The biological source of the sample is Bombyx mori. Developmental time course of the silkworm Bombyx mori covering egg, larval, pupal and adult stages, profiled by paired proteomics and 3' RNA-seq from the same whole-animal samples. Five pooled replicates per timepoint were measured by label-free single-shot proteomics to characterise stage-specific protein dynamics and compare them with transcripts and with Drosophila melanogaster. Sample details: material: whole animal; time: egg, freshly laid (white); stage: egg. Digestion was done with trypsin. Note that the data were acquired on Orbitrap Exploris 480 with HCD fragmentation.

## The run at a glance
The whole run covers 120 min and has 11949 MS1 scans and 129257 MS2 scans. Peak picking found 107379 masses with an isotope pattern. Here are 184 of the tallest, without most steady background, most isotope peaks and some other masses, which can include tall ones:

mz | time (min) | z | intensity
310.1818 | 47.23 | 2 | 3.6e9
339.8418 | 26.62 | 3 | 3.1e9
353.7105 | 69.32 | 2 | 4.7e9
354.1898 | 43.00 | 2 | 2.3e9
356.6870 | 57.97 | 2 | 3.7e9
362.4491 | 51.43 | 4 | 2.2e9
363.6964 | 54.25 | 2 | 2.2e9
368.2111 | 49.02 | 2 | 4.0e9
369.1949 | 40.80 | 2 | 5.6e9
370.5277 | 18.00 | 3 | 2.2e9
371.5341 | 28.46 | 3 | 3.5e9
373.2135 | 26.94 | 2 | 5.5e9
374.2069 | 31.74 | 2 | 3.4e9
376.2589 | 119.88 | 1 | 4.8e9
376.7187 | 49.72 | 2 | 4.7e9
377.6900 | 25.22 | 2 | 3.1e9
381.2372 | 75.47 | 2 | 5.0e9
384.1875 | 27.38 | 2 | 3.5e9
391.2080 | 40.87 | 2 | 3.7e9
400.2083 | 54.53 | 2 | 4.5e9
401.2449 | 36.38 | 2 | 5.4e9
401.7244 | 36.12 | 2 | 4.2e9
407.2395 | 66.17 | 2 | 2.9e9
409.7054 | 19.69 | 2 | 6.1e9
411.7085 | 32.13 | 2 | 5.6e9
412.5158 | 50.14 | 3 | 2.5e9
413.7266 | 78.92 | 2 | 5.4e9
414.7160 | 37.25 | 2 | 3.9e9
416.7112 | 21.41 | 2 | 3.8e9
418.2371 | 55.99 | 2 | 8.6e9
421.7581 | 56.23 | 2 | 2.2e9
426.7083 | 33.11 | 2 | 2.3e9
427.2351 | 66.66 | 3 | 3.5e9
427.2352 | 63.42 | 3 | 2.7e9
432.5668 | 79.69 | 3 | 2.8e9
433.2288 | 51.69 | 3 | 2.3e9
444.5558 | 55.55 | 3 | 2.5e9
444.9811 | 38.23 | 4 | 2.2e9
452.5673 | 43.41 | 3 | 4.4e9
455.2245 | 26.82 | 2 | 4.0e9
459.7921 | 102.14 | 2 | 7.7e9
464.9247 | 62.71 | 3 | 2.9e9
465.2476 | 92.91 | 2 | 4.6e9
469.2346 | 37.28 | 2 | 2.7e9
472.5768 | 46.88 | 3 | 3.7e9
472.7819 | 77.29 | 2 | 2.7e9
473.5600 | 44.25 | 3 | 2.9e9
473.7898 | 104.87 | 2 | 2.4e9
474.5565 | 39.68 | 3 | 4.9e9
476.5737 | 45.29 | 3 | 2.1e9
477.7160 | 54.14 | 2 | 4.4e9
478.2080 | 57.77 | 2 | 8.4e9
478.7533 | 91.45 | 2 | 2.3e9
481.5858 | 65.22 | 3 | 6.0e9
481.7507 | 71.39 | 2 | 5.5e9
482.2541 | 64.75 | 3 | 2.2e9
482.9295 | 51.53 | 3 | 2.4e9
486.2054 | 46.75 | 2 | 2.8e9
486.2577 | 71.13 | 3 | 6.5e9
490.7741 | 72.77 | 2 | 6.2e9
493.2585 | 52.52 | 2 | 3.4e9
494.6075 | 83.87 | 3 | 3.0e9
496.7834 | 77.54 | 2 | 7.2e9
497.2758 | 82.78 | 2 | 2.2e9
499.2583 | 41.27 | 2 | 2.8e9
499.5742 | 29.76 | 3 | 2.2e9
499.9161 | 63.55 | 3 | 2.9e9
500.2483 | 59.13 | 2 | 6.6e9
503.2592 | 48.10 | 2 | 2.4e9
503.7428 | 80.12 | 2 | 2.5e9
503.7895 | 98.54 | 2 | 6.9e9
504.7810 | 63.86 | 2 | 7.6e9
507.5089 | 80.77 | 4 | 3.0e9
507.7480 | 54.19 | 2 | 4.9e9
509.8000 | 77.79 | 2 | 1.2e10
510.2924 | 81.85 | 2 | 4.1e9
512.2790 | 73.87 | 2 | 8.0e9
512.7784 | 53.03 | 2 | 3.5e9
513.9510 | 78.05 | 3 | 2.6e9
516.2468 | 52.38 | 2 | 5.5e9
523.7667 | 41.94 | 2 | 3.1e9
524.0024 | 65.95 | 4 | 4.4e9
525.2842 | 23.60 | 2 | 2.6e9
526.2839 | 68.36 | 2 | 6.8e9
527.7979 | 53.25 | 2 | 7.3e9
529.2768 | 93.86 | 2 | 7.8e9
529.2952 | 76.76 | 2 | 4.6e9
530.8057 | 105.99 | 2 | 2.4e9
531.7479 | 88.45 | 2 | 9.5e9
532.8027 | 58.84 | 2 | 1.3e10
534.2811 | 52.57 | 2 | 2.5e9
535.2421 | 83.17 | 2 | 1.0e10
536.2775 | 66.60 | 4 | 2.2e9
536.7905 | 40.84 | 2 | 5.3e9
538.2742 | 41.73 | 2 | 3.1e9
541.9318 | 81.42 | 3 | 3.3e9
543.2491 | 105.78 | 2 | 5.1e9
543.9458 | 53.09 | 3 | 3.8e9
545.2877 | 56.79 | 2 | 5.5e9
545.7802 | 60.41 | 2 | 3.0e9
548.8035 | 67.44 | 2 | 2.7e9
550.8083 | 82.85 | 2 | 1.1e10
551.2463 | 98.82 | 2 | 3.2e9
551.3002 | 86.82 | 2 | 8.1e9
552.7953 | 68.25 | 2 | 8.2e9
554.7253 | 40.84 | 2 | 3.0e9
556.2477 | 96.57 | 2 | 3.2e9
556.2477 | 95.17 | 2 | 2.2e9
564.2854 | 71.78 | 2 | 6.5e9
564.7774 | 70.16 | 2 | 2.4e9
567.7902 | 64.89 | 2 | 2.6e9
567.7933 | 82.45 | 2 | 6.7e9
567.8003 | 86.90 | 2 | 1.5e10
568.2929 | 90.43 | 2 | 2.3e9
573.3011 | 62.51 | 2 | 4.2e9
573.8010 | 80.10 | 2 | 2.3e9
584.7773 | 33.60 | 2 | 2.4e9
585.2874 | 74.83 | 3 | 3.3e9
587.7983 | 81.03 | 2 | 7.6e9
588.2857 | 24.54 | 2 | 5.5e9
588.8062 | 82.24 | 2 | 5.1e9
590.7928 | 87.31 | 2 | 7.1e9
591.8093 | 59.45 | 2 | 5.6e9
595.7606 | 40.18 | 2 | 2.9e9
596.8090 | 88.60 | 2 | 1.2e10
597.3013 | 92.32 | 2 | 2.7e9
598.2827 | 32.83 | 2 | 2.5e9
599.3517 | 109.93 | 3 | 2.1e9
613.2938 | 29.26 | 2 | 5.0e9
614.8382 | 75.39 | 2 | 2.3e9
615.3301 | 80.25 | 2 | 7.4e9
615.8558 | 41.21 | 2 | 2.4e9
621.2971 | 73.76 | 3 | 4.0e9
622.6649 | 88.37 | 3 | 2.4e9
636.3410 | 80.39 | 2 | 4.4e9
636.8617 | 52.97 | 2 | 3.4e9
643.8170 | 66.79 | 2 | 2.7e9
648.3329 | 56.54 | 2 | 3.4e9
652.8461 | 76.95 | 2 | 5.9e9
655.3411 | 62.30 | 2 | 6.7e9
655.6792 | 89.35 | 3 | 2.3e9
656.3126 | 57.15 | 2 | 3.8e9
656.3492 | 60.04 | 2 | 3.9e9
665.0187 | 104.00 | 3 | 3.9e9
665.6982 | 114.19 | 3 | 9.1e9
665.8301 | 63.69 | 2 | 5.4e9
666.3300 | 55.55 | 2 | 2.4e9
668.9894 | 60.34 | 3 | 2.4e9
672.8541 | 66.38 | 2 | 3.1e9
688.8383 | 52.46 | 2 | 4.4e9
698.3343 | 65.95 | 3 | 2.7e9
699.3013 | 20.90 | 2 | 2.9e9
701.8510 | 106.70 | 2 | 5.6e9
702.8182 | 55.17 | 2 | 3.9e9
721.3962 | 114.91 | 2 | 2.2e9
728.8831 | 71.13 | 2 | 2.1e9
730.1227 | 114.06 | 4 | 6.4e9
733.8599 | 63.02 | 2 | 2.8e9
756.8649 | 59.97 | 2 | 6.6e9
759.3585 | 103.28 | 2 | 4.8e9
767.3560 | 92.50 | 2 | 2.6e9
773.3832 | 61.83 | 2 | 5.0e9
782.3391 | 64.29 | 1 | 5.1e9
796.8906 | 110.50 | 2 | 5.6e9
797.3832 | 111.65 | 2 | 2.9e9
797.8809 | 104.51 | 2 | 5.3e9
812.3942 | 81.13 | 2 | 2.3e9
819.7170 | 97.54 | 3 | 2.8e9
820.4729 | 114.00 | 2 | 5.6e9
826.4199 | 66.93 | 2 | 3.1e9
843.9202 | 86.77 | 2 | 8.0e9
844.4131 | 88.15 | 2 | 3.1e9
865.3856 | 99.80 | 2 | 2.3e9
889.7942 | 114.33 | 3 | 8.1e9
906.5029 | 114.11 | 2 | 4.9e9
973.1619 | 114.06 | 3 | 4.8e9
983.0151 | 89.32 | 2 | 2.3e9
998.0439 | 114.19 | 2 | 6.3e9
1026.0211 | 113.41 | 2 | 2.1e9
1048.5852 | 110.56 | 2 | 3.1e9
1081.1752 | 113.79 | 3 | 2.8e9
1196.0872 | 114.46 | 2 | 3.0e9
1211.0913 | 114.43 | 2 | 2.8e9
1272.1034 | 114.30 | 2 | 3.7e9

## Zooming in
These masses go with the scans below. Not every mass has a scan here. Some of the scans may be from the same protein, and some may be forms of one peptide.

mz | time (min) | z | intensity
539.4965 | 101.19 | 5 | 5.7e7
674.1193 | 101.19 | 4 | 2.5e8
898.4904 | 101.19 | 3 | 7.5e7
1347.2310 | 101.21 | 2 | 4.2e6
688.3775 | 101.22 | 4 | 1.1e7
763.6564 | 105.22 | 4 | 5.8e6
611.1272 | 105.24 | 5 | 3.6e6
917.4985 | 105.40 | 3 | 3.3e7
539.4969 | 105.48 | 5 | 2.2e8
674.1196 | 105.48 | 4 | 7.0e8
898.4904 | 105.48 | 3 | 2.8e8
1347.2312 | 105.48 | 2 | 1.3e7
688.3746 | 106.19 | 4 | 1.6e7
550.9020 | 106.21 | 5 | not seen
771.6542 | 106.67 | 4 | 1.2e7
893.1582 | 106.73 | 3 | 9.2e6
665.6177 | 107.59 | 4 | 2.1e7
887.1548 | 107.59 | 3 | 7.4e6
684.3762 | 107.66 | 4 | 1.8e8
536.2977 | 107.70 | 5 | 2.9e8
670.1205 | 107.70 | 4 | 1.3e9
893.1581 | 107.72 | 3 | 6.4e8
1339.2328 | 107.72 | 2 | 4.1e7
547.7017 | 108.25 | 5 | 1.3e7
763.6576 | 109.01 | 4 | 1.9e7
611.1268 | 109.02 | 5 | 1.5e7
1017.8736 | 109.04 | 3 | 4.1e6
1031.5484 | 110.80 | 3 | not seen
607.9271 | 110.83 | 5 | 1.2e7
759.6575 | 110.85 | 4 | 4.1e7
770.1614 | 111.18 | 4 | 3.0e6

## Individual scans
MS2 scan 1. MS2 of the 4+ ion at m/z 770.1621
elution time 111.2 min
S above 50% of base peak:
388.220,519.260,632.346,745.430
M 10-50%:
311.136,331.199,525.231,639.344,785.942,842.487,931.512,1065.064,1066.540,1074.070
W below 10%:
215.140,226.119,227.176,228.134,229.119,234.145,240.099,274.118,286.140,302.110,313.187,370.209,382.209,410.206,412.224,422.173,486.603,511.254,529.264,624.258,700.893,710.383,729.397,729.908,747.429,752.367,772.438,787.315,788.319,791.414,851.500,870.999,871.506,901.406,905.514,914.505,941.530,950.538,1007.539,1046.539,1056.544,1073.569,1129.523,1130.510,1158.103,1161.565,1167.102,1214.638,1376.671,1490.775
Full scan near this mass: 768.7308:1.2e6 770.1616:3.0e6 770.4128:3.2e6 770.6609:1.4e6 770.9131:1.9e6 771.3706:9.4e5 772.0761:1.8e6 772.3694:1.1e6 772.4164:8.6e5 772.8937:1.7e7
Peak annotations: none
Matches: not identified

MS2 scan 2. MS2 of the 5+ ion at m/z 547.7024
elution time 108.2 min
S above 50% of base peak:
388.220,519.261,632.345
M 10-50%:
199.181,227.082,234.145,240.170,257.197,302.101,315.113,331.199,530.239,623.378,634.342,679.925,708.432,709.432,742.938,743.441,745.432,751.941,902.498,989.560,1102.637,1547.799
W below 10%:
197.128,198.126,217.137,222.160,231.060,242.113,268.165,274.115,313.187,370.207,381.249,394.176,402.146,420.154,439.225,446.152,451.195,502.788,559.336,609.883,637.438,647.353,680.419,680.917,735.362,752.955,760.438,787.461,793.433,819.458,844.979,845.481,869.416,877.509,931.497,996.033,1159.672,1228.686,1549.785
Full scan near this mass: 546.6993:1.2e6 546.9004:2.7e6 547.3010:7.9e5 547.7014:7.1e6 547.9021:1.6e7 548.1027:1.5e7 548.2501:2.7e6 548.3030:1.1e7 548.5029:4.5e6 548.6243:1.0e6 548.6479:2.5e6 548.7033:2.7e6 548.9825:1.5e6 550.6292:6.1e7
Peak annotations: 197.128 int(PV), 231.060 int(DD), 234.145 y2, 240.170 b2-NH3, 242.113 int(GPS), 257.197 b2, 268.165 int(PVA), 302.101 int(ADD), 313.187 y3-H2O, 331.199 y3, 370.207 y4-H2O, 381.249 int(PVAL), 388.220 y4, 519.261 y5, 623.378 b11^2, 632.345 y6, 637.438 b6, 679.925 b12^2, 708.432 b13^2, 742.938 b14-H2O^2, 743.441 b14-NH3^2, 745.432 y7, 751.941 b14^2, 787.461 b15^2, 844.979 b16^2, 845.481 b16^2 isotope, 902.498 b17^2, 931.497 y8
Matches:
1. KKPVALLMH[Carbamidomethyl]GLLGSADDWLLMGPSK 55%
2. KKPVALLM[Carbamidomethyl]HGLLGSADDWLLMGPSK 15%
Positional isomers that this scan does not fully resolve.

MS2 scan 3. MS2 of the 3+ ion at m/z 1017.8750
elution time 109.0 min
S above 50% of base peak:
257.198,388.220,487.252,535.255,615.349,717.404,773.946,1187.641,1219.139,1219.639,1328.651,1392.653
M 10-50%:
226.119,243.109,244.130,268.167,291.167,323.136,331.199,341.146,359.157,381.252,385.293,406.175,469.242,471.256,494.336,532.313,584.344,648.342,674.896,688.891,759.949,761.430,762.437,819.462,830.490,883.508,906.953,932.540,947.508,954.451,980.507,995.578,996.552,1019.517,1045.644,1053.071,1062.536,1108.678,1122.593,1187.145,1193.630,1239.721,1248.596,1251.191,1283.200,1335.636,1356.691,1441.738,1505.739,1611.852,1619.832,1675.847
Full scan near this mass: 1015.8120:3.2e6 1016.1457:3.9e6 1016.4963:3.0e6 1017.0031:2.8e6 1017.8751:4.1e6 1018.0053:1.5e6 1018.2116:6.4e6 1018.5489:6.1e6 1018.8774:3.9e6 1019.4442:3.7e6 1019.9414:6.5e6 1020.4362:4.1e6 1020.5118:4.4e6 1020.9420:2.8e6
Peak annotations: 244.130 b4^2, 257.198 int(KK), 268.167 int(PVA), 331.199 y3, 341.146 b3-H2O, 359.157 b3, 381.252 int(PVAL), 385.293 int(KKK), 388.220 y4, 469.242 b4-H2O, 471.256 y5-CH4SO, 487.252 b4, 494.336 int(PVALL), 535.255 y5, 584.344 y6-CH4SO, 615.349 b5, 648.342 y6, 688.891 b12^2, 717.404 b13^2, 761.430 y7, 773.946 b14^2, 830.490 b15^2, 883.508 y8-CH4SO, 906.953 y17^2, 947.508 y8, 1053.071 b20^2, 1062.536 y9, 1108.678 b10, 1187.145 y23-CH4SO^2, 1187.641 y23-CH4SO^2 isotope, 1193.630 b22-H2O^2, 1219.139 y23^2, 1219.639 y23^2 isotope, 1239.721 b11, 1248.596 y11, 1251.191 y24-CH4SO^2, 1283.200 y24^2, 1328.651 y13-CH4SO, 1335.636 y12, 1392.653 y13, 1441.738 y14-CH4SO, 1505.739 y14, 1611.852 y16-CH4SO, 1675.847 y16
Matches:
1. DDKKKPVALLMHGLLGSADDWLLM[Oxidation]GPSK 99%

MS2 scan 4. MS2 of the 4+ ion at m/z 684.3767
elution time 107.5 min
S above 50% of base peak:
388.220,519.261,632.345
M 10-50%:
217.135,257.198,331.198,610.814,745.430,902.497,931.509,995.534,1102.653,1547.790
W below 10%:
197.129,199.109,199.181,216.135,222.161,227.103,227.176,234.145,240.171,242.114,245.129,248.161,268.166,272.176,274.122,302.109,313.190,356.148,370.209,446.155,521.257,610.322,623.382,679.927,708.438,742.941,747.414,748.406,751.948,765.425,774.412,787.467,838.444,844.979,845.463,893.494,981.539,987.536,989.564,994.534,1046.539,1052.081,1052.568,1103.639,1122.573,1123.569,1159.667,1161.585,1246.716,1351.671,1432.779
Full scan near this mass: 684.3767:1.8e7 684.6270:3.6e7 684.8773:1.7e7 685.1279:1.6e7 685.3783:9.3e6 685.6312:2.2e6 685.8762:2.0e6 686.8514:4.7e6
Peak annotations: 197.129 int(PV), 199.181 int(LL-CO), 216.135 y2-H2O, 227.176 int(LL), 234.145 y2, 240.171 b2-NH3, 242.114 int(GPS), 257.198 b2, 268.166 int(PVA), 313.190 y3-H2O, 331.198 y3, 370.209 y4-H2O, 388.220 y4, 519.261 y5, 623.382 b11^2, 632.345 y6, 679.927 b12^2, 708.438 b13^2, 742.941 b14-H2O^2, 745.430 y7, 751.948 b14^2, 787.467 b15^2, 844.979 b16^2, 893.494 b17-H2O^2, 902.497 b17^2, 931.509 y8, 995.534 b18^2, 1046.539 y9, 1052.081 b19^2
Matches:
1. KKPVALLMH[Carbamidomethyl]GLLGSADDWLLMGPSK 55%
2. KKPVALLM[Carbamidomethyl]HGLLGSADDWLLMGPSK 15%
Positional isomers that this scan does not fully resolve.

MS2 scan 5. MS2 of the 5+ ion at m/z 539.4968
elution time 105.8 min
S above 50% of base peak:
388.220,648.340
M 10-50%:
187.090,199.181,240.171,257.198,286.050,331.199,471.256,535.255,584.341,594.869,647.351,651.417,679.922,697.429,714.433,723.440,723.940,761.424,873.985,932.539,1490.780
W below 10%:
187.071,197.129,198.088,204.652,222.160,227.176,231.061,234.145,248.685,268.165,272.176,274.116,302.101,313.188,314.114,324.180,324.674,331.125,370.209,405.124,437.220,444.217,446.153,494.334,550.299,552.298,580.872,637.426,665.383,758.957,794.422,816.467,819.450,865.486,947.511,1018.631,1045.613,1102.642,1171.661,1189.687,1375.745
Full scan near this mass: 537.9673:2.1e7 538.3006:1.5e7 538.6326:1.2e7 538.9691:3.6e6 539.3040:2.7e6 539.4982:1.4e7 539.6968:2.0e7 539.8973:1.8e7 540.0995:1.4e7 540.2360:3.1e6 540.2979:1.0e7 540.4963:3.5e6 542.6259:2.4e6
Compared with scan 3, this peptide measures about 358.16 Da lighter. Recurring here: scan 3's y3, y4, y5, y6, y7 and y8. Moved by the same mass, divided by the ion's charge: that scan's b5 to 257.198 (b2 here), b14^2 to 594.869 (b11^2 here), b15^2 to 651.417 (b12^2 here), b20^2 to 873.985 (b17^2 here).
Peak annotations: 187.071 int(AD), 197.129 int(PV), 199.181 int(LL-CO), 227.176 int(LL), 231.061 int(DD), 234.145 y2, 240.171 b2-NH3, 257.198 b2, 268.165 int(PVA), 302.101 int(ADD), 313.188 y3-H2O, 324.674 y6^2, 331.125 int(GSAD), 331.199 y3, 370.209 y4-H2O, 388.220 y4, 471.256 y5-CH4SO, 494.334 int(PVALL), 535.255 y5, 584.341 y6-CH4SO, 594.869 b11^2, 648.340 y6, 651.417 b12^2, 679.922 b13^2, 697.429 y7-CH4SO, 714.433 b14-H2O^2, 723.440 b14^2, 723.940 b14^2 isotope, 758.957 b15^2, 761.424 y7, 816.467 b16^2, 873.985 b17^2, 947.511 y8, 1018.631 b9
Matches:
1. KKPVALLMHGLLGSADDWLLM[Oxidation]GPSK 99%

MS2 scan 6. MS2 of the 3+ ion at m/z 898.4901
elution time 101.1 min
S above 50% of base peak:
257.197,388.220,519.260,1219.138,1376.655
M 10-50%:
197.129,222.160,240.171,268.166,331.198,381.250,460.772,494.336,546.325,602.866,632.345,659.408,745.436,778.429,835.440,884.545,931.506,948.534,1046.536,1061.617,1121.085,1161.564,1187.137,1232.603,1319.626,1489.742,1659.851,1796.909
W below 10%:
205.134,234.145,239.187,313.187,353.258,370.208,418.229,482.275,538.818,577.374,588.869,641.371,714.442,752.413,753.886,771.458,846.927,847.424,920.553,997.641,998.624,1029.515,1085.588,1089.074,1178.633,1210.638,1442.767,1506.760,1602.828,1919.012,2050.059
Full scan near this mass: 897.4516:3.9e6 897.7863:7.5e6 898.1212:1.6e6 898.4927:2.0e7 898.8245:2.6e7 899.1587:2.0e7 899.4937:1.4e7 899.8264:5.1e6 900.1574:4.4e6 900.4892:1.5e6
The same neutral mass as scan 5, in a different charge state, but 5 min earlier. A modification may sit on another residue here, which would move the fragments between the two sites. The peaks in common include scan 5's b2, y2, y3 and y4.
Peak annotations: 197.129 int(PV), 234.145 y2, 239.187 b2-H2O, 240.171 b2-NH3, 257.197 b2, 268.166 int(PVA), 313.187 y3-H2O, 331.198 y3, 370.208 y4-H2O, 381.250 int(PVAL), 388.220 y4, 494.336 int(PVALL), 519.260 y5, 546.325 b10^2, 602.866 b11^2, 632.345 y6, 641.371 int(PVALLM[Oxidation]), 659.408 b12^2, 745.436 y7, 931.506 y8, 1029.515 y9-NH3, 1046.536 y9, 1089.074 y21-CH4SO^2, 1121.085 y21^2, 1161.564 y10, 1187.137 y23-CH4SO^2, 1219.138 y23^2, 1232.603 y11, 1319.626 y12, 1376.655 y13, 1489.742 y14, 1602.828 y15, 1659.851 y16, 1796.909 y17
Matches:
1. KKPVALLM[Oxidation]HGLLGSADDWLLMGPSK 99%

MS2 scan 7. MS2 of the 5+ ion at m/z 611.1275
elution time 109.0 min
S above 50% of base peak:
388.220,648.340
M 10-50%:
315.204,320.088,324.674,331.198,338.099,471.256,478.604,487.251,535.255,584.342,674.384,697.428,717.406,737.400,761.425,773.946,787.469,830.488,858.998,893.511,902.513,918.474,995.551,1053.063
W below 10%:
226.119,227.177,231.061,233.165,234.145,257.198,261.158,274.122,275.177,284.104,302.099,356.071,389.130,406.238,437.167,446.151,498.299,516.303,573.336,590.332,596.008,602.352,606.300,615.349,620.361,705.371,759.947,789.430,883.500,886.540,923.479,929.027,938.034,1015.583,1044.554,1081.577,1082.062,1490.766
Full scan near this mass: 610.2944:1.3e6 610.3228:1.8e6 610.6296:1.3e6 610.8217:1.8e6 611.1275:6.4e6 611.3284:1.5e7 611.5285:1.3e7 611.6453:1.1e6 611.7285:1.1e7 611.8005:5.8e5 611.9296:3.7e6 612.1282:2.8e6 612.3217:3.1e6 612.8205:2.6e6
The same neutral mass as scan 3, at another charge and at about the same time. Recurring here: scan 3's b14^2, b15^2, b20^2, y3, y4, y5, y6 and y7.
Peak annotations: 227.177 int(LL), 231.061 b2, 234.145 y2, 257.198 int(KK), 302.099 int(ADD), 324.674 y6^2, 331.198 y3, 388.220 y4, 389.130 int(SADD), 406.238 b7^2, 471.256 y5-CH4SO, 478.604 b13^3, 487.251 b4, 498.299 b9^2, 516.303 b14^3, 535.255 y5, 584.342 y6-CH4SO, 615.349 b5, 620.361 b11^2, 648.340 y6, 697.428 y7-CH4SO, 717.406 b13^2, 761.425 y7, 773.946 b14^2, 830.488 b15^2, 858.998 b16^2, 883.500 y8-CH4SO, 893.511 b17-H2O^2, 902.513 b17^2, 929.027 b18-H2O^2, 938.034 b18^2, 995.551 b19^2, 1044.554 b20-NH3^2, 1053.063 b20^2
Matches:
1. DDKKKPVALLMHGLLGSADDWLLM[Oxidation]GPSK 99%

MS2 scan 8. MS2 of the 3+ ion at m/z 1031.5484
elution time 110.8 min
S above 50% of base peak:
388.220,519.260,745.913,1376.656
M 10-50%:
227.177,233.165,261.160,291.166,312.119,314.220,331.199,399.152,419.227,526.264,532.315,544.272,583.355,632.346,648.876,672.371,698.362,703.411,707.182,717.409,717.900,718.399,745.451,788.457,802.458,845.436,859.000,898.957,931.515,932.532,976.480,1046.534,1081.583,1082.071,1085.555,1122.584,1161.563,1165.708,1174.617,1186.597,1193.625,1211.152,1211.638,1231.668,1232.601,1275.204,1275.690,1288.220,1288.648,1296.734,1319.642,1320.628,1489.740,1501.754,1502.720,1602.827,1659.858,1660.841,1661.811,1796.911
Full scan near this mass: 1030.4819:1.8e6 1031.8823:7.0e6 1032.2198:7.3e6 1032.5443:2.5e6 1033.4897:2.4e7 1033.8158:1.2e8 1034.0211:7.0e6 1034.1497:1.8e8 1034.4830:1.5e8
Peak annotations: 227.177 int(LL), 314.220 int(K[Carbamidomethyl]K), 331.199 y3, 388.220 y4, 399.152 b3-NH3, 519.260 y5, 526.264 b4-H2O, 544.272 b4, 583.355 b10^2, 632.346 y6, 648.876 b11^2, 672.371 b5, 717.409 b12^2, 745.913 b13^2, 802.458 b14^2, 859.000 b15^2, 898.957 y17^2, 931.515 y8, 1046.534 y9, 1081.583 b20^2, 1161.563 y10, 1165.708 b10, 1174.617 b21^2, 1211.152 y23^2, 1232.601 y11, 1275.204 y24^2, 1296.734 b11, 1319.642 y12, 1376.656 y13, 1489.740 y14, 1602.827 y15, 1659.858 y16, 1796.911 y17
Matches:
1. DDK[Carbamidomethyl]KKPVALLMHGLLGSADDWLLMGPSK 35%
2. DDKK[Carbamidomethyl]KPVALLMHGLLGSADDWLLMGPSK 25%
Positional isomers that this scan does not fully resolve.

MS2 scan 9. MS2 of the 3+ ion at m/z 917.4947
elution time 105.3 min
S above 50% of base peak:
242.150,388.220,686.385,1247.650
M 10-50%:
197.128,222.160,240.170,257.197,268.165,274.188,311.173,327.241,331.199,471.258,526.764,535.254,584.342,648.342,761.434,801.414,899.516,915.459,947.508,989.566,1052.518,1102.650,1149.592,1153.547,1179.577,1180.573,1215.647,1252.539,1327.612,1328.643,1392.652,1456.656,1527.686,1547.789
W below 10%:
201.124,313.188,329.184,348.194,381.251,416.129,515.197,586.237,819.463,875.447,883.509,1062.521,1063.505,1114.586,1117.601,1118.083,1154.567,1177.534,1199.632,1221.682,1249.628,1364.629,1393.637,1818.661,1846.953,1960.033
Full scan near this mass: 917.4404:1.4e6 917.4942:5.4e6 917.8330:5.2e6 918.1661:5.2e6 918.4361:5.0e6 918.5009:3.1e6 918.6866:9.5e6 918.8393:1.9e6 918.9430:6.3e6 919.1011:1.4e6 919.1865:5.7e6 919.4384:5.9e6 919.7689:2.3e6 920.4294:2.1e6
Peak annotations: 240.170 b2-NH3, 257.197 b2, 268.165 int(PVA), 313.188 y3-H2O, 329.184 int(LGSA), 331.199 y3, 381.251 int(PVAL), 388.220 y4, 471.258 y5-CH4SO, 535.254 y5, 584.342 y6-CH4SO, 648.342 y6, 761.434 y7, 883.509 y8-CH4SO, 947.508 y8, 1062.521 y9, 1149.592 y21^2, 1215.647 y23-CH4SO^2, 1247.650 y23^2, 1392.652 y13
Matches:
1. KKPVALLMH[Carbamidomethyl]GLLGSADDWLLM[Oxidation]GPSK 25%
2. KKPVALLM[Carbamidomethyl]HGLLGSADDWLLM[Oxidation]GPSK 10%
Positional isomers that this scan does not fully resolve.

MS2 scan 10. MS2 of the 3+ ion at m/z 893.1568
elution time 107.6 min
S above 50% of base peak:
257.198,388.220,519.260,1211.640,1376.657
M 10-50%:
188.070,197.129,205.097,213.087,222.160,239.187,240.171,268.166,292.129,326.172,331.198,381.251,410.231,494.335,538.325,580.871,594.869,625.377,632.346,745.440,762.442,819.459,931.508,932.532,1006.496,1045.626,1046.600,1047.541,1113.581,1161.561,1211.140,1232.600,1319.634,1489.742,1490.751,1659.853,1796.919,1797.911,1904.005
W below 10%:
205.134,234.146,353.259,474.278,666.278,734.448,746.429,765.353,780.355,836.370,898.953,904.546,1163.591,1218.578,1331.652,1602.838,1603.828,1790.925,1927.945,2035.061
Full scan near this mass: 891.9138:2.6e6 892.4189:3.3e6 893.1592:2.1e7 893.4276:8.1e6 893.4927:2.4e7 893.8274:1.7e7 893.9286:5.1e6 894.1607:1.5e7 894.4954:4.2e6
Compared with scan 5, this peptide measures about 16.00 Da lighter. The peaks in common include that scan's b2, b11^2, y2, y3 and y4. Moved by the same mass: that scan's y5 to 519.260, y6 to 632.346, y8 to 931.508.
Peak annotations: 197.129 int(PV), 234.146 y2, 239.187 b2-H2O, 240.171 b2-NH3, 257.198 b2, 268.166 int(PVA), 331.198 y3, 381.251 int(PVAL), 388.220 y4, 494.335 int(PVALL), 519.260 y5, 538.325 b10^2, 594.869 b11^2, 625.377 int(PVALLM), 632.346 y6, 898.953 y17^2, 931.508 y8, 1161.561 y10, 1211.140 y23^2, 1211.640 y23^2 isotope, 1232.600 y11, 1319.634 y12, 1376.657 y13, 1489.742 y14, 1490.751 y14 isotope, 1602.838 y15, 1603.828 y15 isotope, 1659.853 y16, 1796.919 y17, 1797.911 y17 isotope, 1927.945 y18
Matches:
1. KKPVALLMHGLLGSADDWLLMGPSK 99%

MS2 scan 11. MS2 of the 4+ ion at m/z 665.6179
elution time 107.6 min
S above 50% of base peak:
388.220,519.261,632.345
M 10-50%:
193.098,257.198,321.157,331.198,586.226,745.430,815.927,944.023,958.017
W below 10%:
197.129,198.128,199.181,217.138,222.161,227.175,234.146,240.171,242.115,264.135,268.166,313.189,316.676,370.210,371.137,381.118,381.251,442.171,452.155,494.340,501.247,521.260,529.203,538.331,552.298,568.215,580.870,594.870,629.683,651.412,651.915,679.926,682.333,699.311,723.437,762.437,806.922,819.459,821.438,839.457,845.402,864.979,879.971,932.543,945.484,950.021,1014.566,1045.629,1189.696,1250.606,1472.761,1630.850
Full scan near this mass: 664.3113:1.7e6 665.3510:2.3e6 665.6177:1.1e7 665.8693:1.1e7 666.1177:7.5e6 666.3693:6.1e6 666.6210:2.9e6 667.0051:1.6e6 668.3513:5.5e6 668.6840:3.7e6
Peak annotations: 197.129 int(PV), 199.181 int(LL-CO), 227.175 int(LL), 234.146 y2, 240.171 b2-NH3, 242.115 int(GPS), 257.198 b2, 268.166 int(PVA), 313.189 y3-H2O, 316.676 y6^2, 331.198 y3, 370.210 y4-H2O, 381.251 int(PVAL), 388.220 y4, 501.247 y5-H2O, 519.261 y5, 538.331 b10^2, 594.870 b11^2, 632.345 y6, 651.412 b12^2, 651.915 b12^2 isotope, 679.926 b13^2, 723.437 b14^2, 745.430 y7, 864.979 b17^2, 958.017 b18^2, 1014.566 b19^2
Matches:
1. KKPVALLMHGLLGSAD[Dehydrated]DWLLMGPSK 40%
2. KKPVALLMHGLLGSADD[Dehydrated]WLLMGPSK 40%
Positional isomers that this scan does not fully resolve.

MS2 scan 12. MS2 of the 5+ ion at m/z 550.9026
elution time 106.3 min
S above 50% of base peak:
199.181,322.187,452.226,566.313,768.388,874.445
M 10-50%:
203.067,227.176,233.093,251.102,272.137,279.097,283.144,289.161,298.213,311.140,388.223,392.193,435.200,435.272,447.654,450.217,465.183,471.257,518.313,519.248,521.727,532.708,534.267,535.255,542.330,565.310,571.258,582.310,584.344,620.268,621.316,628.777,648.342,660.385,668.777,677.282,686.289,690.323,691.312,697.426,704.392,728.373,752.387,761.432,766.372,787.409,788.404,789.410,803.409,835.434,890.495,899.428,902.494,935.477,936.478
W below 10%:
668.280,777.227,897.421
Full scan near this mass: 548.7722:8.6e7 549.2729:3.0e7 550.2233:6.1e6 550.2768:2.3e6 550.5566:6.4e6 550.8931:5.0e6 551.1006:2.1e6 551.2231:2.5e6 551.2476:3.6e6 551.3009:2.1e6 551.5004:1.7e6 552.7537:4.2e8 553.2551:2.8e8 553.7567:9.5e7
Peak annotations: 388.223 y4, 471.257 y5-CH4SO, 535.255 y5, 584.344 y6-CH4SO, 648.342 y6, 697.426 y7-CH4SO, 761.432 y7, 902.494 b17^2, 935.477 y17^2
Matches:
1. KKPVALLMH[Carbamidomethyl]GLLGSADDWLLM[Oxidation]GPSK 10%
2. KK[Carbamidomethyl]PVALLMHGLLGSADDWLLM[Oxidation]GPSK 10%
3. K[Carbamidomethyl]KPVALLMHGLLGSADDWLLM[Oxidation]GPSK 10%
Positional isomers that this scan does not fully resolve.

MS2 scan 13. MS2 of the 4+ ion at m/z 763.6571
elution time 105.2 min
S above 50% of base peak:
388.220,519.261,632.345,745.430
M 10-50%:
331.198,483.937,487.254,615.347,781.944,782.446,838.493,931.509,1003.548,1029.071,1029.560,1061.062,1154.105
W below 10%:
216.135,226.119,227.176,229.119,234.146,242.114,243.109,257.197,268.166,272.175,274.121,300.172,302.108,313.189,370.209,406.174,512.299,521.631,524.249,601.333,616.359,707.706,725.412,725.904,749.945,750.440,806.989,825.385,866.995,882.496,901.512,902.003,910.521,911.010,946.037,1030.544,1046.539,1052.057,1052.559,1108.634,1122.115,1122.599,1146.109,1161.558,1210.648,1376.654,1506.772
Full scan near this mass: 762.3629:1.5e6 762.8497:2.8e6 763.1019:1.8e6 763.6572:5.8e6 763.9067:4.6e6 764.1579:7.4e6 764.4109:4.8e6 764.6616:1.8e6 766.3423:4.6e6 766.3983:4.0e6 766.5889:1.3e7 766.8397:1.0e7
Same neutral mass as scan 7, in a different charge state, but 4 min earlier. A modification may sit on another residue here, which would move the fragments between the two sites. The peaks in common include scan 7's b4, b5, y2, y3 and y4.
Peak annotations: 216.135 y2-H2O, 227.176 int(LL), 234.146 y2, 242.114 int(GPS), 257.197 int(KK), 268.166 int(PVA), 272.175 int(WL-CO), 300.172 int(WL), 313.189 y3-H2O, 331.198 y3, 370.209 y4-H2O, 388.220 y4, 483.937 b13^3, 487.254 b4, 519.261 y5, 521.631 b14^3, 615.347 b5, 632.345 y6, 707.706 b20^3, 725.412 b13^2, 745.430 y7, 781.944 b14^2, 782.446 b14^2 isotope, 838.493 b15^2, 866.995 b16^2, 882.496 b8, 901.512 b17-H2O^2, 902.003 b17-NH3^2, 910.521 b17^2, 931.509 y8, 946.037 b18^2, 1003.548 b19^2, 1046.539 y9, 1052.057 b20-H2O^2, 1052.559 b20-NH3^2, 1061.062 b20^2, 1154.105 b21^2, 1161.558 y10, 1210.648 b22^2, 1376.654 y13
Matches:
1. DDKKKPVALLM[Oxidation]HGLLGSADDWLLMGPSK 99%

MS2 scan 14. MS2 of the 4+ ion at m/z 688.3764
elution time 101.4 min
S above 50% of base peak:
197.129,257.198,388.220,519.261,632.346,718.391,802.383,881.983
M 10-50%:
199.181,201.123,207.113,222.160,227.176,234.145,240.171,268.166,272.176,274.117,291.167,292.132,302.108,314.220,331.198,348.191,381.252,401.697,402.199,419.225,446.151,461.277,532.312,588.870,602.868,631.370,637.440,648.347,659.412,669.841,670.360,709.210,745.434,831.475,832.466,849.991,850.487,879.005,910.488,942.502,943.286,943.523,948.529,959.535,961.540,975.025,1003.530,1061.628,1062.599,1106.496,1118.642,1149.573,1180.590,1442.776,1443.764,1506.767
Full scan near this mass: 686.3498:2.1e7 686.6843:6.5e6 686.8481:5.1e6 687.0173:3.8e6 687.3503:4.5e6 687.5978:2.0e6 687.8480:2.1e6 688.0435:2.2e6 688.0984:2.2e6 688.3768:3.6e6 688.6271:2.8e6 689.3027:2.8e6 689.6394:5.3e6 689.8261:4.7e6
Peak annotations: 234.145 y2, 240.171 b2-NH3, 257.198 b2, 268.166 int(PVA), 331.198 y3, 381.252 int(PVAL), 388.220 y4, 446.151 int(SADD[Carbamidomethyl]), 519.261 y5, 602.868 b11^2, 632.346 y6, 637.440 b6, 659.412 b12^2, 745.434 y7, 910.488 b17^2, 1003.530 b18^2
Matches:
1. KKPVALLM[Oxidation]HGLLGSADD[Carbamidomethyl]WLLMGPSK 30%
2. KKPVALLM[Oxidation]HGLLGSAD[Carbamidomethyl]DWLLMGPSK 25%
3. KKPVALLM[Oxidation]H[Carbamidomethyl]GLLGSADDWLLMGPSK 10%
Positional isomers that this scan does not fully resolve.

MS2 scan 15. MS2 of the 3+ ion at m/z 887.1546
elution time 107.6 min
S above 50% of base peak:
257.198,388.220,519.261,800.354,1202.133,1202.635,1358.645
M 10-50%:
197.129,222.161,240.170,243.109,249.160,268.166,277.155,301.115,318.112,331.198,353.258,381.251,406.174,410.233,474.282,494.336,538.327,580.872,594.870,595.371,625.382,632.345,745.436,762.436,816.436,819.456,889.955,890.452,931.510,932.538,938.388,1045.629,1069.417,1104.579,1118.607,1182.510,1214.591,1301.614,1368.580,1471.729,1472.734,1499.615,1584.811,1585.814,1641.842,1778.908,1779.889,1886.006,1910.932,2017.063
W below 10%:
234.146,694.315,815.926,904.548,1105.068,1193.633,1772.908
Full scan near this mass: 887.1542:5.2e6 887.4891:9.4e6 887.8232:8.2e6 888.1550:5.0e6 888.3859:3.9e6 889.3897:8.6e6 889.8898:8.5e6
Peak annotations: 197.129 int(PV), 234.146 y2, 240.170 b2-NH3, 257.198 b2, 268.166 int(PVA), 331.198 y3, 381.251 int(PVAL), 388.220 y4, 494.336 int(PVALL), 519.261 y5, 538.327 b10^2, 594.870 b11^2, 595.371 b11^2 isotope, 632.345 y6, 745.436 y7, 889.955 y17^2, 890.452 y17^2 isotope, 931.510 y8, 1202.133 y23^2, 1202.635 y23^2 isotope, 1214.591 y11, 1301.614 y12, 1358.645 y13, 1471.729 y14, 1472.734 y14 isotope, 1584.811 y15, 1585.814 y15 isotope, 1641.842 y16, 1778.908 y17
Matches:
1. KKPVALLMHGLLGSAD[Dehydrated]DWLLMGPSK 45%
2. KKPVALLMHGLLGSADD[Dehydrated]WLLMGPSK 45%
Positional isomers that this scan does not fully resolve.

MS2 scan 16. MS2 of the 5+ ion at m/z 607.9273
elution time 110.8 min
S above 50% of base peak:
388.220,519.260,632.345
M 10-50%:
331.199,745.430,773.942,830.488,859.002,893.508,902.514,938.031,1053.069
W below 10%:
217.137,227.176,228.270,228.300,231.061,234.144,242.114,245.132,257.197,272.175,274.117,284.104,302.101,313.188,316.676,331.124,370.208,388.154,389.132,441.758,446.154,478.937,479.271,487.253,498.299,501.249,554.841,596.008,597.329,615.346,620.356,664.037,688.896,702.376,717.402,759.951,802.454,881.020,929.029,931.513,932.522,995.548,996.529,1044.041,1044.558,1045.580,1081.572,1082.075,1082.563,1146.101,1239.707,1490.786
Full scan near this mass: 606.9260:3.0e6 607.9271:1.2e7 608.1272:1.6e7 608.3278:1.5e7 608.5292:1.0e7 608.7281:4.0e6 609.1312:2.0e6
Relative to scan 13, this peptide measures about 16.00 Da lighter. The peaks in common include that scan's b5, y2, y3, y4, y5, y6, y7 and y8. Shifted by that mass, divided by the ion's charge: scan 13's b13^2 to 717.402, b14^2 to 773.942, b15^2 to 830.488, b16^2 to 859.002, b17^2 to 902.514.
Peak annotations: 217.137 int(LM-CO), 227.176 int(LL), 231.061 b2, 234.144 y2, 242.114 int(GPS), 245.132 int(LM), 257.197 int(KK), 302.101 int(ADD), 313.188 y3-H2O, 316.676 y6^2, 331.124 int(GSAD), 331.199 y3, 370.208 y4-H2O, 388.220 y4, 389.132 int(SADD), 441.758 b8^2, 487.253 b4, 498.299 b9^2, 501.249 y5-H2O, 519.260 y5, 554.841 b10^2, 615.346 b5, 620.356 b11^2, 632.345 y6, 664.037 b19^3, 688.896 b12^2, 702.376 b20^3, 717.402 b13^2, 745.430 y7, 773.942 b14^2, 830.488 b15^2, 859.002 b16^2, 893.508 b17-H2O^2, 902.514 b17^2, 929.029 b18-H2O^2, 931.513 y8, 938.031 b18^2, 995.548 b19^2, 1044.558 b20-NH3^2, 1053.069 b20^2, 1146.101 b21^2, 1239.707 b11
Matches:
1. DDKKKPVALLMHGLLGSADDWLLMGPSK 99%

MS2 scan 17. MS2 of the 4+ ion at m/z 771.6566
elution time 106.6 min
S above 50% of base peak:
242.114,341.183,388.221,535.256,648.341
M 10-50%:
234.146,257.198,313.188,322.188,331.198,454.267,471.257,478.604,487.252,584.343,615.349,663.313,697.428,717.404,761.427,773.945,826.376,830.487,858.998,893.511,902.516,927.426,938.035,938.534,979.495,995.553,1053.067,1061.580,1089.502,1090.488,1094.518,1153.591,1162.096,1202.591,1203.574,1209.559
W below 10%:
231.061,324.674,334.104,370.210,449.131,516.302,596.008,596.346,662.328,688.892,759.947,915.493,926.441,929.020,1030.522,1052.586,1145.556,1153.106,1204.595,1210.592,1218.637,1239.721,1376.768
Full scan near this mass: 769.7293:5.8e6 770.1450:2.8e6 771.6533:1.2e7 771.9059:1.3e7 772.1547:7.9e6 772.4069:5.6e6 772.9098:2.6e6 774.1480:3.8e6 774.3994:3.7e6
Against scan 3, this peptide measures about 31.99 Da heavier. Recurring here: that scan's b14^2, b15^2, b20^2, y3, y4, y5, y6 and y7. Moved by the same mass: scan 3's y8 to 979.495, y9 to 1094.518.
Peak annotations: 231.061 b2, 234.146 y2, 242.114 int(GPS), 257.198 int(KK), 313.188 y3-H2O, 324.674 y6^2, 331.198 y3, 334.104 int(DW[Dioxidation]), 370.210 y4-H2O, 388.221 y4, 449.131 int(DDW[Dioxidation]), 471.257 y5-CH4SO, 478.604 b13^3, 487.252 b4, 516.302 b14^3, 535.256 y5, 584.343 y6-CH4SO, 615.349 b5, 648.341 y6, 688.892 b12^2, 697.428 y7-CH4SO, 717.404 b13^2, 761.427 y7, 773.945 b14^2, 830.487 b15^2, 858.998 b16^2, 893.511 b17-H2O^2, 902.516 b17^2, 915.493 y8-CH4SO, 929.020 b18-H2O^2, 938.035 b18^2, 938.534 b18^2 isotope, 979.495 y8, 995.553 b19^2, 1030.522 y9-CH4SO, 1053.067 b20^2, 1094.518 y9, 1145.556 y10-CH4SO, 1153.591 b21-NH3^2, 1162.096 b21^2, 1209.559 y10, 1218.637 b22^2, 1239.721 b11, 1376.768 b12
Matches:
1. DDKKKPVALLMHGLLGSADDW[Dioxidation]LLM[Oxidation]GPSK 90%

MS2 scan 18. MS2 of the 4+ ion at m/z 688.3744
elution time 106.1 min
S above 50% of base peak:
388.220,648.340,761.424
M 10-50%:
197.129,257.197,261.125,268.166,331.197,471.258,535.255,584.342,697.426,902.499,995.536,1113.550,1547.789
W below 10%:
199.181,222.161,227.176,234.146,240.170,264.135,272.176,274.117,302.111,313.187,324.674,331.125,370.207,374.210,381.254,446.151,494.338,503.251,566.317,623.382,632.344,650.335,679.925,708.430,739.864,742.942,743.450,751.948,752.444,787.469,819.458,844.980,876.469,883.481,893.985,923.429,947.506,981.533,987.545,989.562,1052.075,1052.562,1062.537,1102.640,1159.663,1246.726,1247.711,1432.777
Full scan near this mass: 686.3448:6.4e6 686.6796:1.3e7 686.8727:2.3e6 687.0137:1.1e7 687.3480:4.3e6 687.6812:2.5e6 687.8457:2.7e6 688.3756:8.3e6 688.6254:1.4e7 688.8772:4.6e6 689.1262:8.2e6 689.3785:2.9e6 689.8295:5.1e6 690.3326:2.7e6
Relative to scan 6, this peptide measures about 57.02 Da heavier. Shared peaks include that scan's b2, y2, y3 and y4.
Peak annotations: 197.129 int(PV), 199.181 int(LL-CO), 227.176 int(LL), 234.146 y2, 240.170 b2-NH3, 257.197 b2, 261.125 int(LM[Oxidation]), 268.166 int(PVA), 313.187 y3-H2O, 324.674 y6^2, 331.125 int(GSAD), 331.197 y3, 370.207 y4-H2O, 374.210 int(LLM[Oxidation]), 388.220 y4, 471.258 y5-CH4SO, 494.338 int(PVALL), 535.255 y5, 584.342 y6-CH4SO, 623.382 b11^2, 648.340 y6, 679.925 b12^2, 697.426 y7-CH4SO, 708.430 b13^2, 742.942 b14-H2O^2, 743.450 b14-H2O^2 isotope, 751.948 b14^2, 752.444 b14^2 isotope, 761.424 y7, 787.469 b15^2, 844.980 b16^2, 893.985 b17-NH3^2, 902.499 b17^2, 947.506 y8, 995.536 b18^2, 1052.075 b19^2, 1062.537 y9
Matches:
1. KKPVALLMH[Carbamidomethyl]GLLGSADDWLLM[Oxidation]GPSK 55%
2. KKPVALLM[Carbamidomethyl]HGLLGSADDWLLM[Oxidation]GPSK 15%
Positional isomers that this scan does not fully resolve.

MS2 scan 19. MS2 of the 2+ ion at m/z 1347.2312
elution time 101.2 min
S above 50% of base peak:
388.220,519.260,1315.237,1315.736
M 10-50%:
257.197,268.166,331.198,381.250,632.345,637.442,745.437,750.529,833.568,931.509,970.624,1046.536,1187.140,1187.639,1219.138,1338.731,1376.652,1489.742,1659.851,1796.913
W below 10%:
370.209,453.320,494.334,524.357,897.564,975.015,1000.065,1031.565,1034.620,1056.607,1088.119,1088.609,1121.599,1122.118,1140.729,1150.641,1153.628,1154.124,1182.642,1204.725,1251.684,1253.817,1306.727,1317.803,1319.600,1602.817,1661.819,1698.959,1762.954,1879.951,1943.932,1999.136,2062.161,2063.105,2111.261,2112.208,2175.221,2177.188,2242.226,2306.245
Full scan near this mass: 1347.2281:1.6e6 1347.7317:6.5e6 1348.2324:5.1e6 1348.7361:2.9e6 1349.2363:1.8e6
Same neutral mass as scan 5, in a different charge state, but 5 min earlier. A modification may sit on another residue here, which would move the fragments between the two sites. Shared peaks include scan 5's b2, y3 and y4.
Peak annotations: 257.197 b2, 268.166 int(PVA), 331.198 y3, 370.209 y4-H2O, 381.250 int(PVAL), 388.220 y4, 453.320 b4, 494.334 int(PVALL), 519.260 y5, 524.357 b5, 632.345 y6, 637.442 b6, 745.437 y7, 750.529 b7, 833.568 b8-CH4SO, 897.564 b8, 931.509 y8, 970.624 b9-CH4SO, 975.015 b18^2, 1031.565 b19^2, 1034.620 b9, 1046.536 y9, 1140.729 b11-CH4SO, 1153.628 b21^2, 1154.124 b21^2 isotope, 1187.140 y23-CH4SO^2, 1187.639 y23-CH4SO^2 isotope, 1204.725 b11, 1219.138 y23^2, 1253.817 b12-CH4SO, 1315.237 precursor-CH4SO^2, 1315.736 precursor-CH4SO^2 isotope, 1317.803 b12, 1338.731 precursor-NH3^2, 1376.652 y13, 1489.742 y14, 1602.817 y15, 1659.851 y16, 1698.959 b17-CH4SO, 1762.954 b17, 1796.913 y17, 1879.951 y18-CH4SO, 1943.932 y18, 2175.221 b20, 2306.245 b21
Matches:
1. KKPVALLM[Oxidation]HGLLGSADDWLLMGPSK 99%

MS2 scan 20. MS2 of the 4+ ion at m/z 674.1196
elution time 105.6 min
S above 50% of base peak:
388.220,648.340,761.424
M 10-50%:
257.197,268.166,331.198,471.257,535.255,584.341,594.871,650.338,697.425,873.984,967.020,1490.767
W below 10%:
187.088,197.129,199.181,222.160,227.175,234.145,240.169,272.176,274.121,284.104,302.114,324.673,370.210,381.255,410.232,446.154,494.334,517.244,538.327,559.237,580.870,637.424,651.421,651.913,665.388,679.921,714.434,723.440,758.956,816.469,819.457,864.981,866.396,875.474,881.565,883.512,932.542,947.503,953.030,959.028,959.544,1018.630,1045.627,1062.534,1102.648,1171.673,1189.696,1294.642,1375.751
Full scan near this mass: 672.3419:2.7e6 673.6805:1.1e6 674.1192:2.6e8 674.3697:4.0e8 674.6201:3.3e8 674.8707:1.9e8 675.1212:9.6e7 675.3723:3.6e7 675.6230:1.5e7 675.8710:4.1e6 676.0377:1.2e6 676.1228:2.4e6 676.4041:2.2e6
The same neutral mass as scan 6, at another charge, but 4 min later. A modification may sit on another residue here, which would move the fragments between the two sites. The peaks in common include that scan's b2, y2, y3 and y4.
Peak annotations: 197.129 int(PV), 199.181 int(LL-CO), 227.175 int(LL), 234.145 y2, 240.169 b2-NH3, 257.197 b2, 268.166 int(PVA), 274.121 int(DW-CO), 302.114 int(DW), 324.673 y6^2, 331.198 y3, 370.210 y4-H2O, 388.220 y4, 471.257 y5-CH4SO, 494.334 int(PVALL), 517.244 y5-H2O, 535.255 y5, 538.327 b10^2, 584.341 y6-CH4SO, 594.871 b11^2, 648.340 y6, 679.921 b13^2, 697.425 y7-CH4SO, 714.434 b14-H2O^2, 723.440 b14^2, 758.956 b15^2, 761.424 y7, 816.469 b16^2, 864.981 b17-H2O^2, 873.984 b17^2, 881.565 b8, 947.503 y8, 967.020 b18^2, 1018.630 b9, 1062.534 y9
Matches:
1. KKPVALLMHGLLGSADDWLLM[Oxidation]GPSK 99%

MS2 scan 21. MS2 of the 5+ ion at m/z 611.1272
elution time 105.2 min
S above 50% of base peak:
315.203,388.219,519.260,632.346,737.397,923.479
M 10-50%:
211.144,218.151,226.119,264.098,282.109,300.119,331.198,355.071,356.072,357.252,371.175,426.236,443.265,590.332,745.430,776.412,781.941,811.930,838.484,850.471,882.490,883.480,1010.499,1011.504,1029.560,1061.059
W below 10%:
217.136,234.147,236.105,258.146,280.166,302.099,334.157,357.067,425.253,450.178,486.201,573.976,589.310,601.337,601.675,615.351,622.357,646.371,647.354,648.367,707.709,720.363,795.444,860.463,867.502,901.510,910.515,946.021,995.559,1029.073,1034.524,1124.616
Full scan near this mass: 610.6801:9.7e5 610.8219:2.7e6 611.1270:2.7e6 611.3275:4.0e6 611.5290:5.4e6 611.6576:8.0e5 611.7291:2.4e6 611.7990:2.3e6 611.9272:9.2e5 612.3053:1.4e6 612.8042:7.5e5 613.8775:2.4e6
The same neutral mass as scan 13, at another charge and at about the same time. The peaks in common include that scan's b20^2, b20^3, y2, y3, y4, y5, y6 and y7.
Peak annotations: 234.147 y2, 258.146 int(LGS), 302.099 int(ADD), 331.198 y3, 388.219 y4, 519.260 y5, 615.351 b5, 632.346 y6, 707.709 b20^3, 745.430 y7, 781.941 b14^2, 838.484 b15^2, 901.510 b17-H2O^2, 910.515 b17^2, 946.021 b18^2, 1061.059 b20^2
Matches:
1. DDKKKPVALLM[Oxidation]HGLLGSADDWLLMGPSK 90%

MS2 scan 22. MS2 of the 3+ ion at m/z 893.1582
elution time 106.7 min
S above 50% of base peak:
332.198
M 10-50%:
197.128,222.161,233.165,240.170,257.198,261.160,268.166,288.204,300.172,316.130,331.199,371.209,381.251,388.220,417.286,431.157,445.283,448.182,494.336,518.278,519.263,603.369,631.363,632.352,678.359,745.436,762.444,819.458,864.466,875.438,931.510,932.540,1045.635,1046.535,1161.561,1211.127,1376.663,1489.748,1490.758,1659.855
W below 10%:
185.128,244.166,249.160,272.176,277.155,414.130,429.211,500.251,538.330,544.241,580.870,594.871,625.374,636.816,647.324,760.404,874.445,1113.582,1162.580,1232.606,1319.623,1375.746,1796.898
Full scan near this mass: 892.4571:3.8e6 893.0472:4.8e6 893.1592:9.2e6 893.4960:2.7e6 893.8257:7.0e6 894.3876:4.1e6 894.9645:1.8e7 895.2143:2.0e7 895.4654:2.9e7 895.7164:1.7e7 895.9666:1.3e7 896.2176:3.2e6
The same precursor as scan 10. The peaks in common include scan 10's y10, y11, y12, y13, y14, y16, y17 and y23^2.
Peak annotations: 240.170 b2-NH3, 257.198 b2, 268.166 int(PVA), 331.199 y3, 381.251 int(PVAL), 388.220 y4, 494.336 int(PVALL), 519.263 y5, 538.330 b10^2, 594.871 b11^2, 625.374 int(PVALLM), 632.352 y6, 745.436 y7, 931.510 y8, 1046.535 y9, 1161.561 y10, 1211.127 y23^2, 1232.606 y11, 1319.623 y12, 1376.663 y13, 1489.748 y14, 1490.758 y14 isotope, 1659.855 y16, 1796.898 y17
Matches:
1. KKPVALLMHGLLGSADDWLLMGPSK 99%

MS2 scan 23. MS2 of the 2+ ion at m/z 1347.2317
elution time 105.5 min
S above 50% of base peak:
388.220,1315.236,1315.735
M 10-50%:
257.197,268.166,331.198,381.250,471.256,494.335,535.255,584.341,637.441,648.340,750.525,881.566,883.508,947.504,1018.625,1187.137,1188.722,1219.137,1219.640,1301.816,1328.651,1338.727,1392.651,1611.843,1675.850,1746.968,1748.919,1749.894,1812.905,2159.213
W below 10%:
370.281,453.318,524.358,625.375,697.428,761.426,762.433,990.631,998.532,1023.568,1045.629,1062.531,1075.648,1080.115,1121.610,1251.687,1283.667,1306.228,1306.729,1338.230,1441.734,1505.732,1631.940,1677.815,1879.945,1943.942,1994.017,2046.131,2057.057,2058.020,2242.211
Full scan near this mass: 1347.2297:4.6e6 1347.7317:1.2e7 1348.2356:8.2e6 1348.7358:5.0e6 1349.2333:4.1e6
The same neutral mass as scan 6, at another charge, but 4 min later. A modification may sit on another residue here, which would move the fragments between the two sites. Shared peaks include scan 6's b2, y3, y4 and y23^2.
Peak annotations: 257.197 b2, 268.166 int(PVA), 331.198 y3, 381.250 int(PVAL), 388.220 y4, 453.318 b4, 471.256 y5-CH4SO, 494.335 int(PVALL), 524.358 b5, 535.255 y5, 584.341 y6-CH4SO, 625.375 int(PVALLM), 637.441 b6, 648.340 y6, 697.428 y7-CH4SO, 750.525 b7, 761.426 y7, 881.566 b8, 883.508 y8-CH4SO, 947.504 y8, 990.631 a9, 998.532 y9-CH4SO, 1018.625 b9, 1023.568 b19^2, 1062.531 y9, 1075.648 b10, 1080.115 b20^2, 1187.137 y23-CH4SO^2, 1188.722 b11, 1219.137 y23^2, 1219.640 y23^2 isotope, 1301.816 b12, 1315.236 precursor-CH4SO^2, 1315.735 precursor-CH4SO^2 isotope, 1328.651 y13-CH4SO, 1338.230 precursor-H2O^2, 1338.727 precursor-NH3^2, 1392.651 y13, 1441.734 y14-CH4SO, 1505.732 y14, 1611.843 y16-CH4SO, 1631.940 b16, 1675.850 y16, 1746.968 b17, 1812.905 y17, 1879.945 y18-CH4SO, 1943.942 y18, 2046.131 b19, 2159.213 b20
Matches:
1. KKPVALLMHGLLGSADDWLLM[Oxidation]GPSK 99%

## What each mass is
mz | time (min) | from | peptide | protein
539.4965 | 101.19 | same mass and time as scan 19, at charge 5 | KKPVALLM[Oxidation]HGLLGSADDWLLMGPSK | Egg-specific protein (Q17219)
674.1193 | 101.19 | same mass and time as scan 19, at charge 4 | KKPVALLM[Oxidation]HGLLGSADDWLLMGPSK | Egg-specific protein (Q17219)
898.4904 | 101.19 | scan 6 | KKPVALLM[Oxidation]HGLLGSADDWLLMGPSK | Egg-specific protein (Q17219)
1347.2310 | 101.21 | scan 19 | KKPVALLM[Oxidation]HGLLGSADDWLLMGPSK | Egg-specific protein (Q17219)
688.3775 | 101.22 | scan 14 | KKPVALLM[Oxidation]HGLLGSADD[Carbamidomethyl]WLLMGPSK (only a guess) | Egg-specific protein (Q17219), if the peptide is right
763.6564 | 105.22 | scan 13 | DDKKKPVALLM[Oxidation]HGLLGSADDWLLMGPSK | Egg-specific protein (Q17219)
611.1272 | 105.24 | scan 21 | DDKKKPVALLM[Oxidation]HGLLGSADDWLLMGPSK | Egg-specific protein (Q17219)
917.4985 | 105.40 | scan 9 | KKPVALLMH[Carbamidomethyl]GLLGSADDWLLM[Oxidation]GPSK (only a guess) | Egg-specific protein (Q17219), if the peptide is right
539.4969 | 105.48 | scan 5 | KKPVALLMHGLLGSADDWLLM[Oxidation]GPSK | Egg-specific protein (Q17219)
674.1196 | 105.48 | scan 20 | KKPVALLMHGLLGSADDWLLM[Oxidation]GPSK | Egg-specific protein (Q17219)
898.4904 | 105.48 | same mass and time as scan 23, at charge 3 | KKPVALLMHGLLGSADDWLLM[Oxidation]GPSK | Egg-specific protein (Q17219)
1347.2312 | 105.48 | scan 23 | KKPVALLMHGLLGSADDWLLM[Oxidation]GPSK | Egg-specific protein (Q17219)
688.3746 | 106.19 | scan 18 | KKPVALLMH[Carbamidomethyl]GLLGSADDWLLM[Oxidation]GPSK (uncertain) | Egg-specific protein (Q17219), if the peptide is right
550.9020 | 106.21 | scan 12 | KKPVALLMH[Carbamidomethyl]GLLGSADDWLLM[Oxidation]GPSK (only a guess) | Egg-specific protein (Q17219), if the peptide is right
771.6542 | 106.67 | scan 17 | DDKKKPVALLMHGLLGSADDW[Dioxidation]LLM[Oxidation]GPSK | Egg-specific protein (Q17219)
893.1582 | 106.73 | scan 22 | KKPVALLMHGLLGSADDWLLMGPSK | Egg-specific protein (Q17219)
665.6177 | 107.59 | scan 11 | KKPVALLMHGLLGSAD[Dehydrated]DWLLMGPSK (site uncertain) | Egg-specific protein (Q17219)
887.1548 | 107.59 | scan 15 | KKPVALLMHGLLGSAD[Dehydrated]DWLLMGPSK (site uncertain) | Egg-specific protein (Q17219)
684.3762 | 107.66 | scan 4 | KKPVALLMH[Carbamidomethyl]GLLGSADDWLLMGPSK (uncertain) | Egg-specific protein (Q17219), if the peptide is right
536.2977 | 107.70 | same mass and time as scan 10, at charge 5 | KKPVALLMHGLLGSADDWLLMGPSK | Egg-specific protein (Q17219)
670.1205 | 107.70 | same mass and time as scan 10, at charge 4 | KKPVALLMHGLLGSADDWLLMGPSK | Egg-specific protein (Q17219)
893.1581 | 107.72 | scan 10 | KKPVALLMHGLLGSADDWLLMGPSK | Egg-specific protein (Q17219)
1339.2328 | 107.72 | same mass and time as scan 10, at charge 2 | KKPVALLMHGLLGSADDWLLMGPSK | Egg-specific protein (Q17219)
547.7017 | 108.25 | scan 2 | KKPVALLMH[Carbamidomethyl]GLLGSADDWLLMGPSK (uncertain) | Egg-specific protein (Q17219), if the peptide is right
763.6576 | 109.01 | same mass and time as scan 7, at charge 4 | DDKKKPVALLMHGLLGSADDWLLM[Oxidation]GPSK | Egg-specific protein (Q17219)
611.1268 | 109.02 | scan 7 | DDKKKPVALLMHGLLGSADDWLLM[Oxidation]GPSK | Egg-specific protein (Q17219)
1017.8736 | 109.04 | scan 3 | DDKKKPVALLMHGLLGSADDWLLM[Oxidation]GPSK | Egg-specific protein (Q17219)
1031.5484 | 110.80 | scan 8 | DDK[Carbamidomethyl]KKPVALLMHGLLGSADDWLLMGPSK (only a guess) | Egg-specific protein (Q17219), if the peptide is right
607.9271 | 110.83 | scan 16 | DDKKKPVALLMHGLLGSADDWLLMGPSK | Egg-specific protein (Q17219)
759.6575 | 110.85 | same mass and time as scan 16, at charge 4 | DDKKKPVALLMHGLLGSADDWLLMGPSK | Egg-specific protein (Q17219)
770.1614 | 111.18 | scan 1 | unlabelled | -

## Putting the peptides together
- Scans 3, 5, 6, 7, 10, 11, 13, 15, 16, 17, 19, 20, 21, 22 and 23: 2 peptides of Egg-specific protein (693022, Q17219). These scans cover residues 229-256 of its 559 residues. Scans 2, 4, 8, 9, 12, 14 and 18 may belong here too.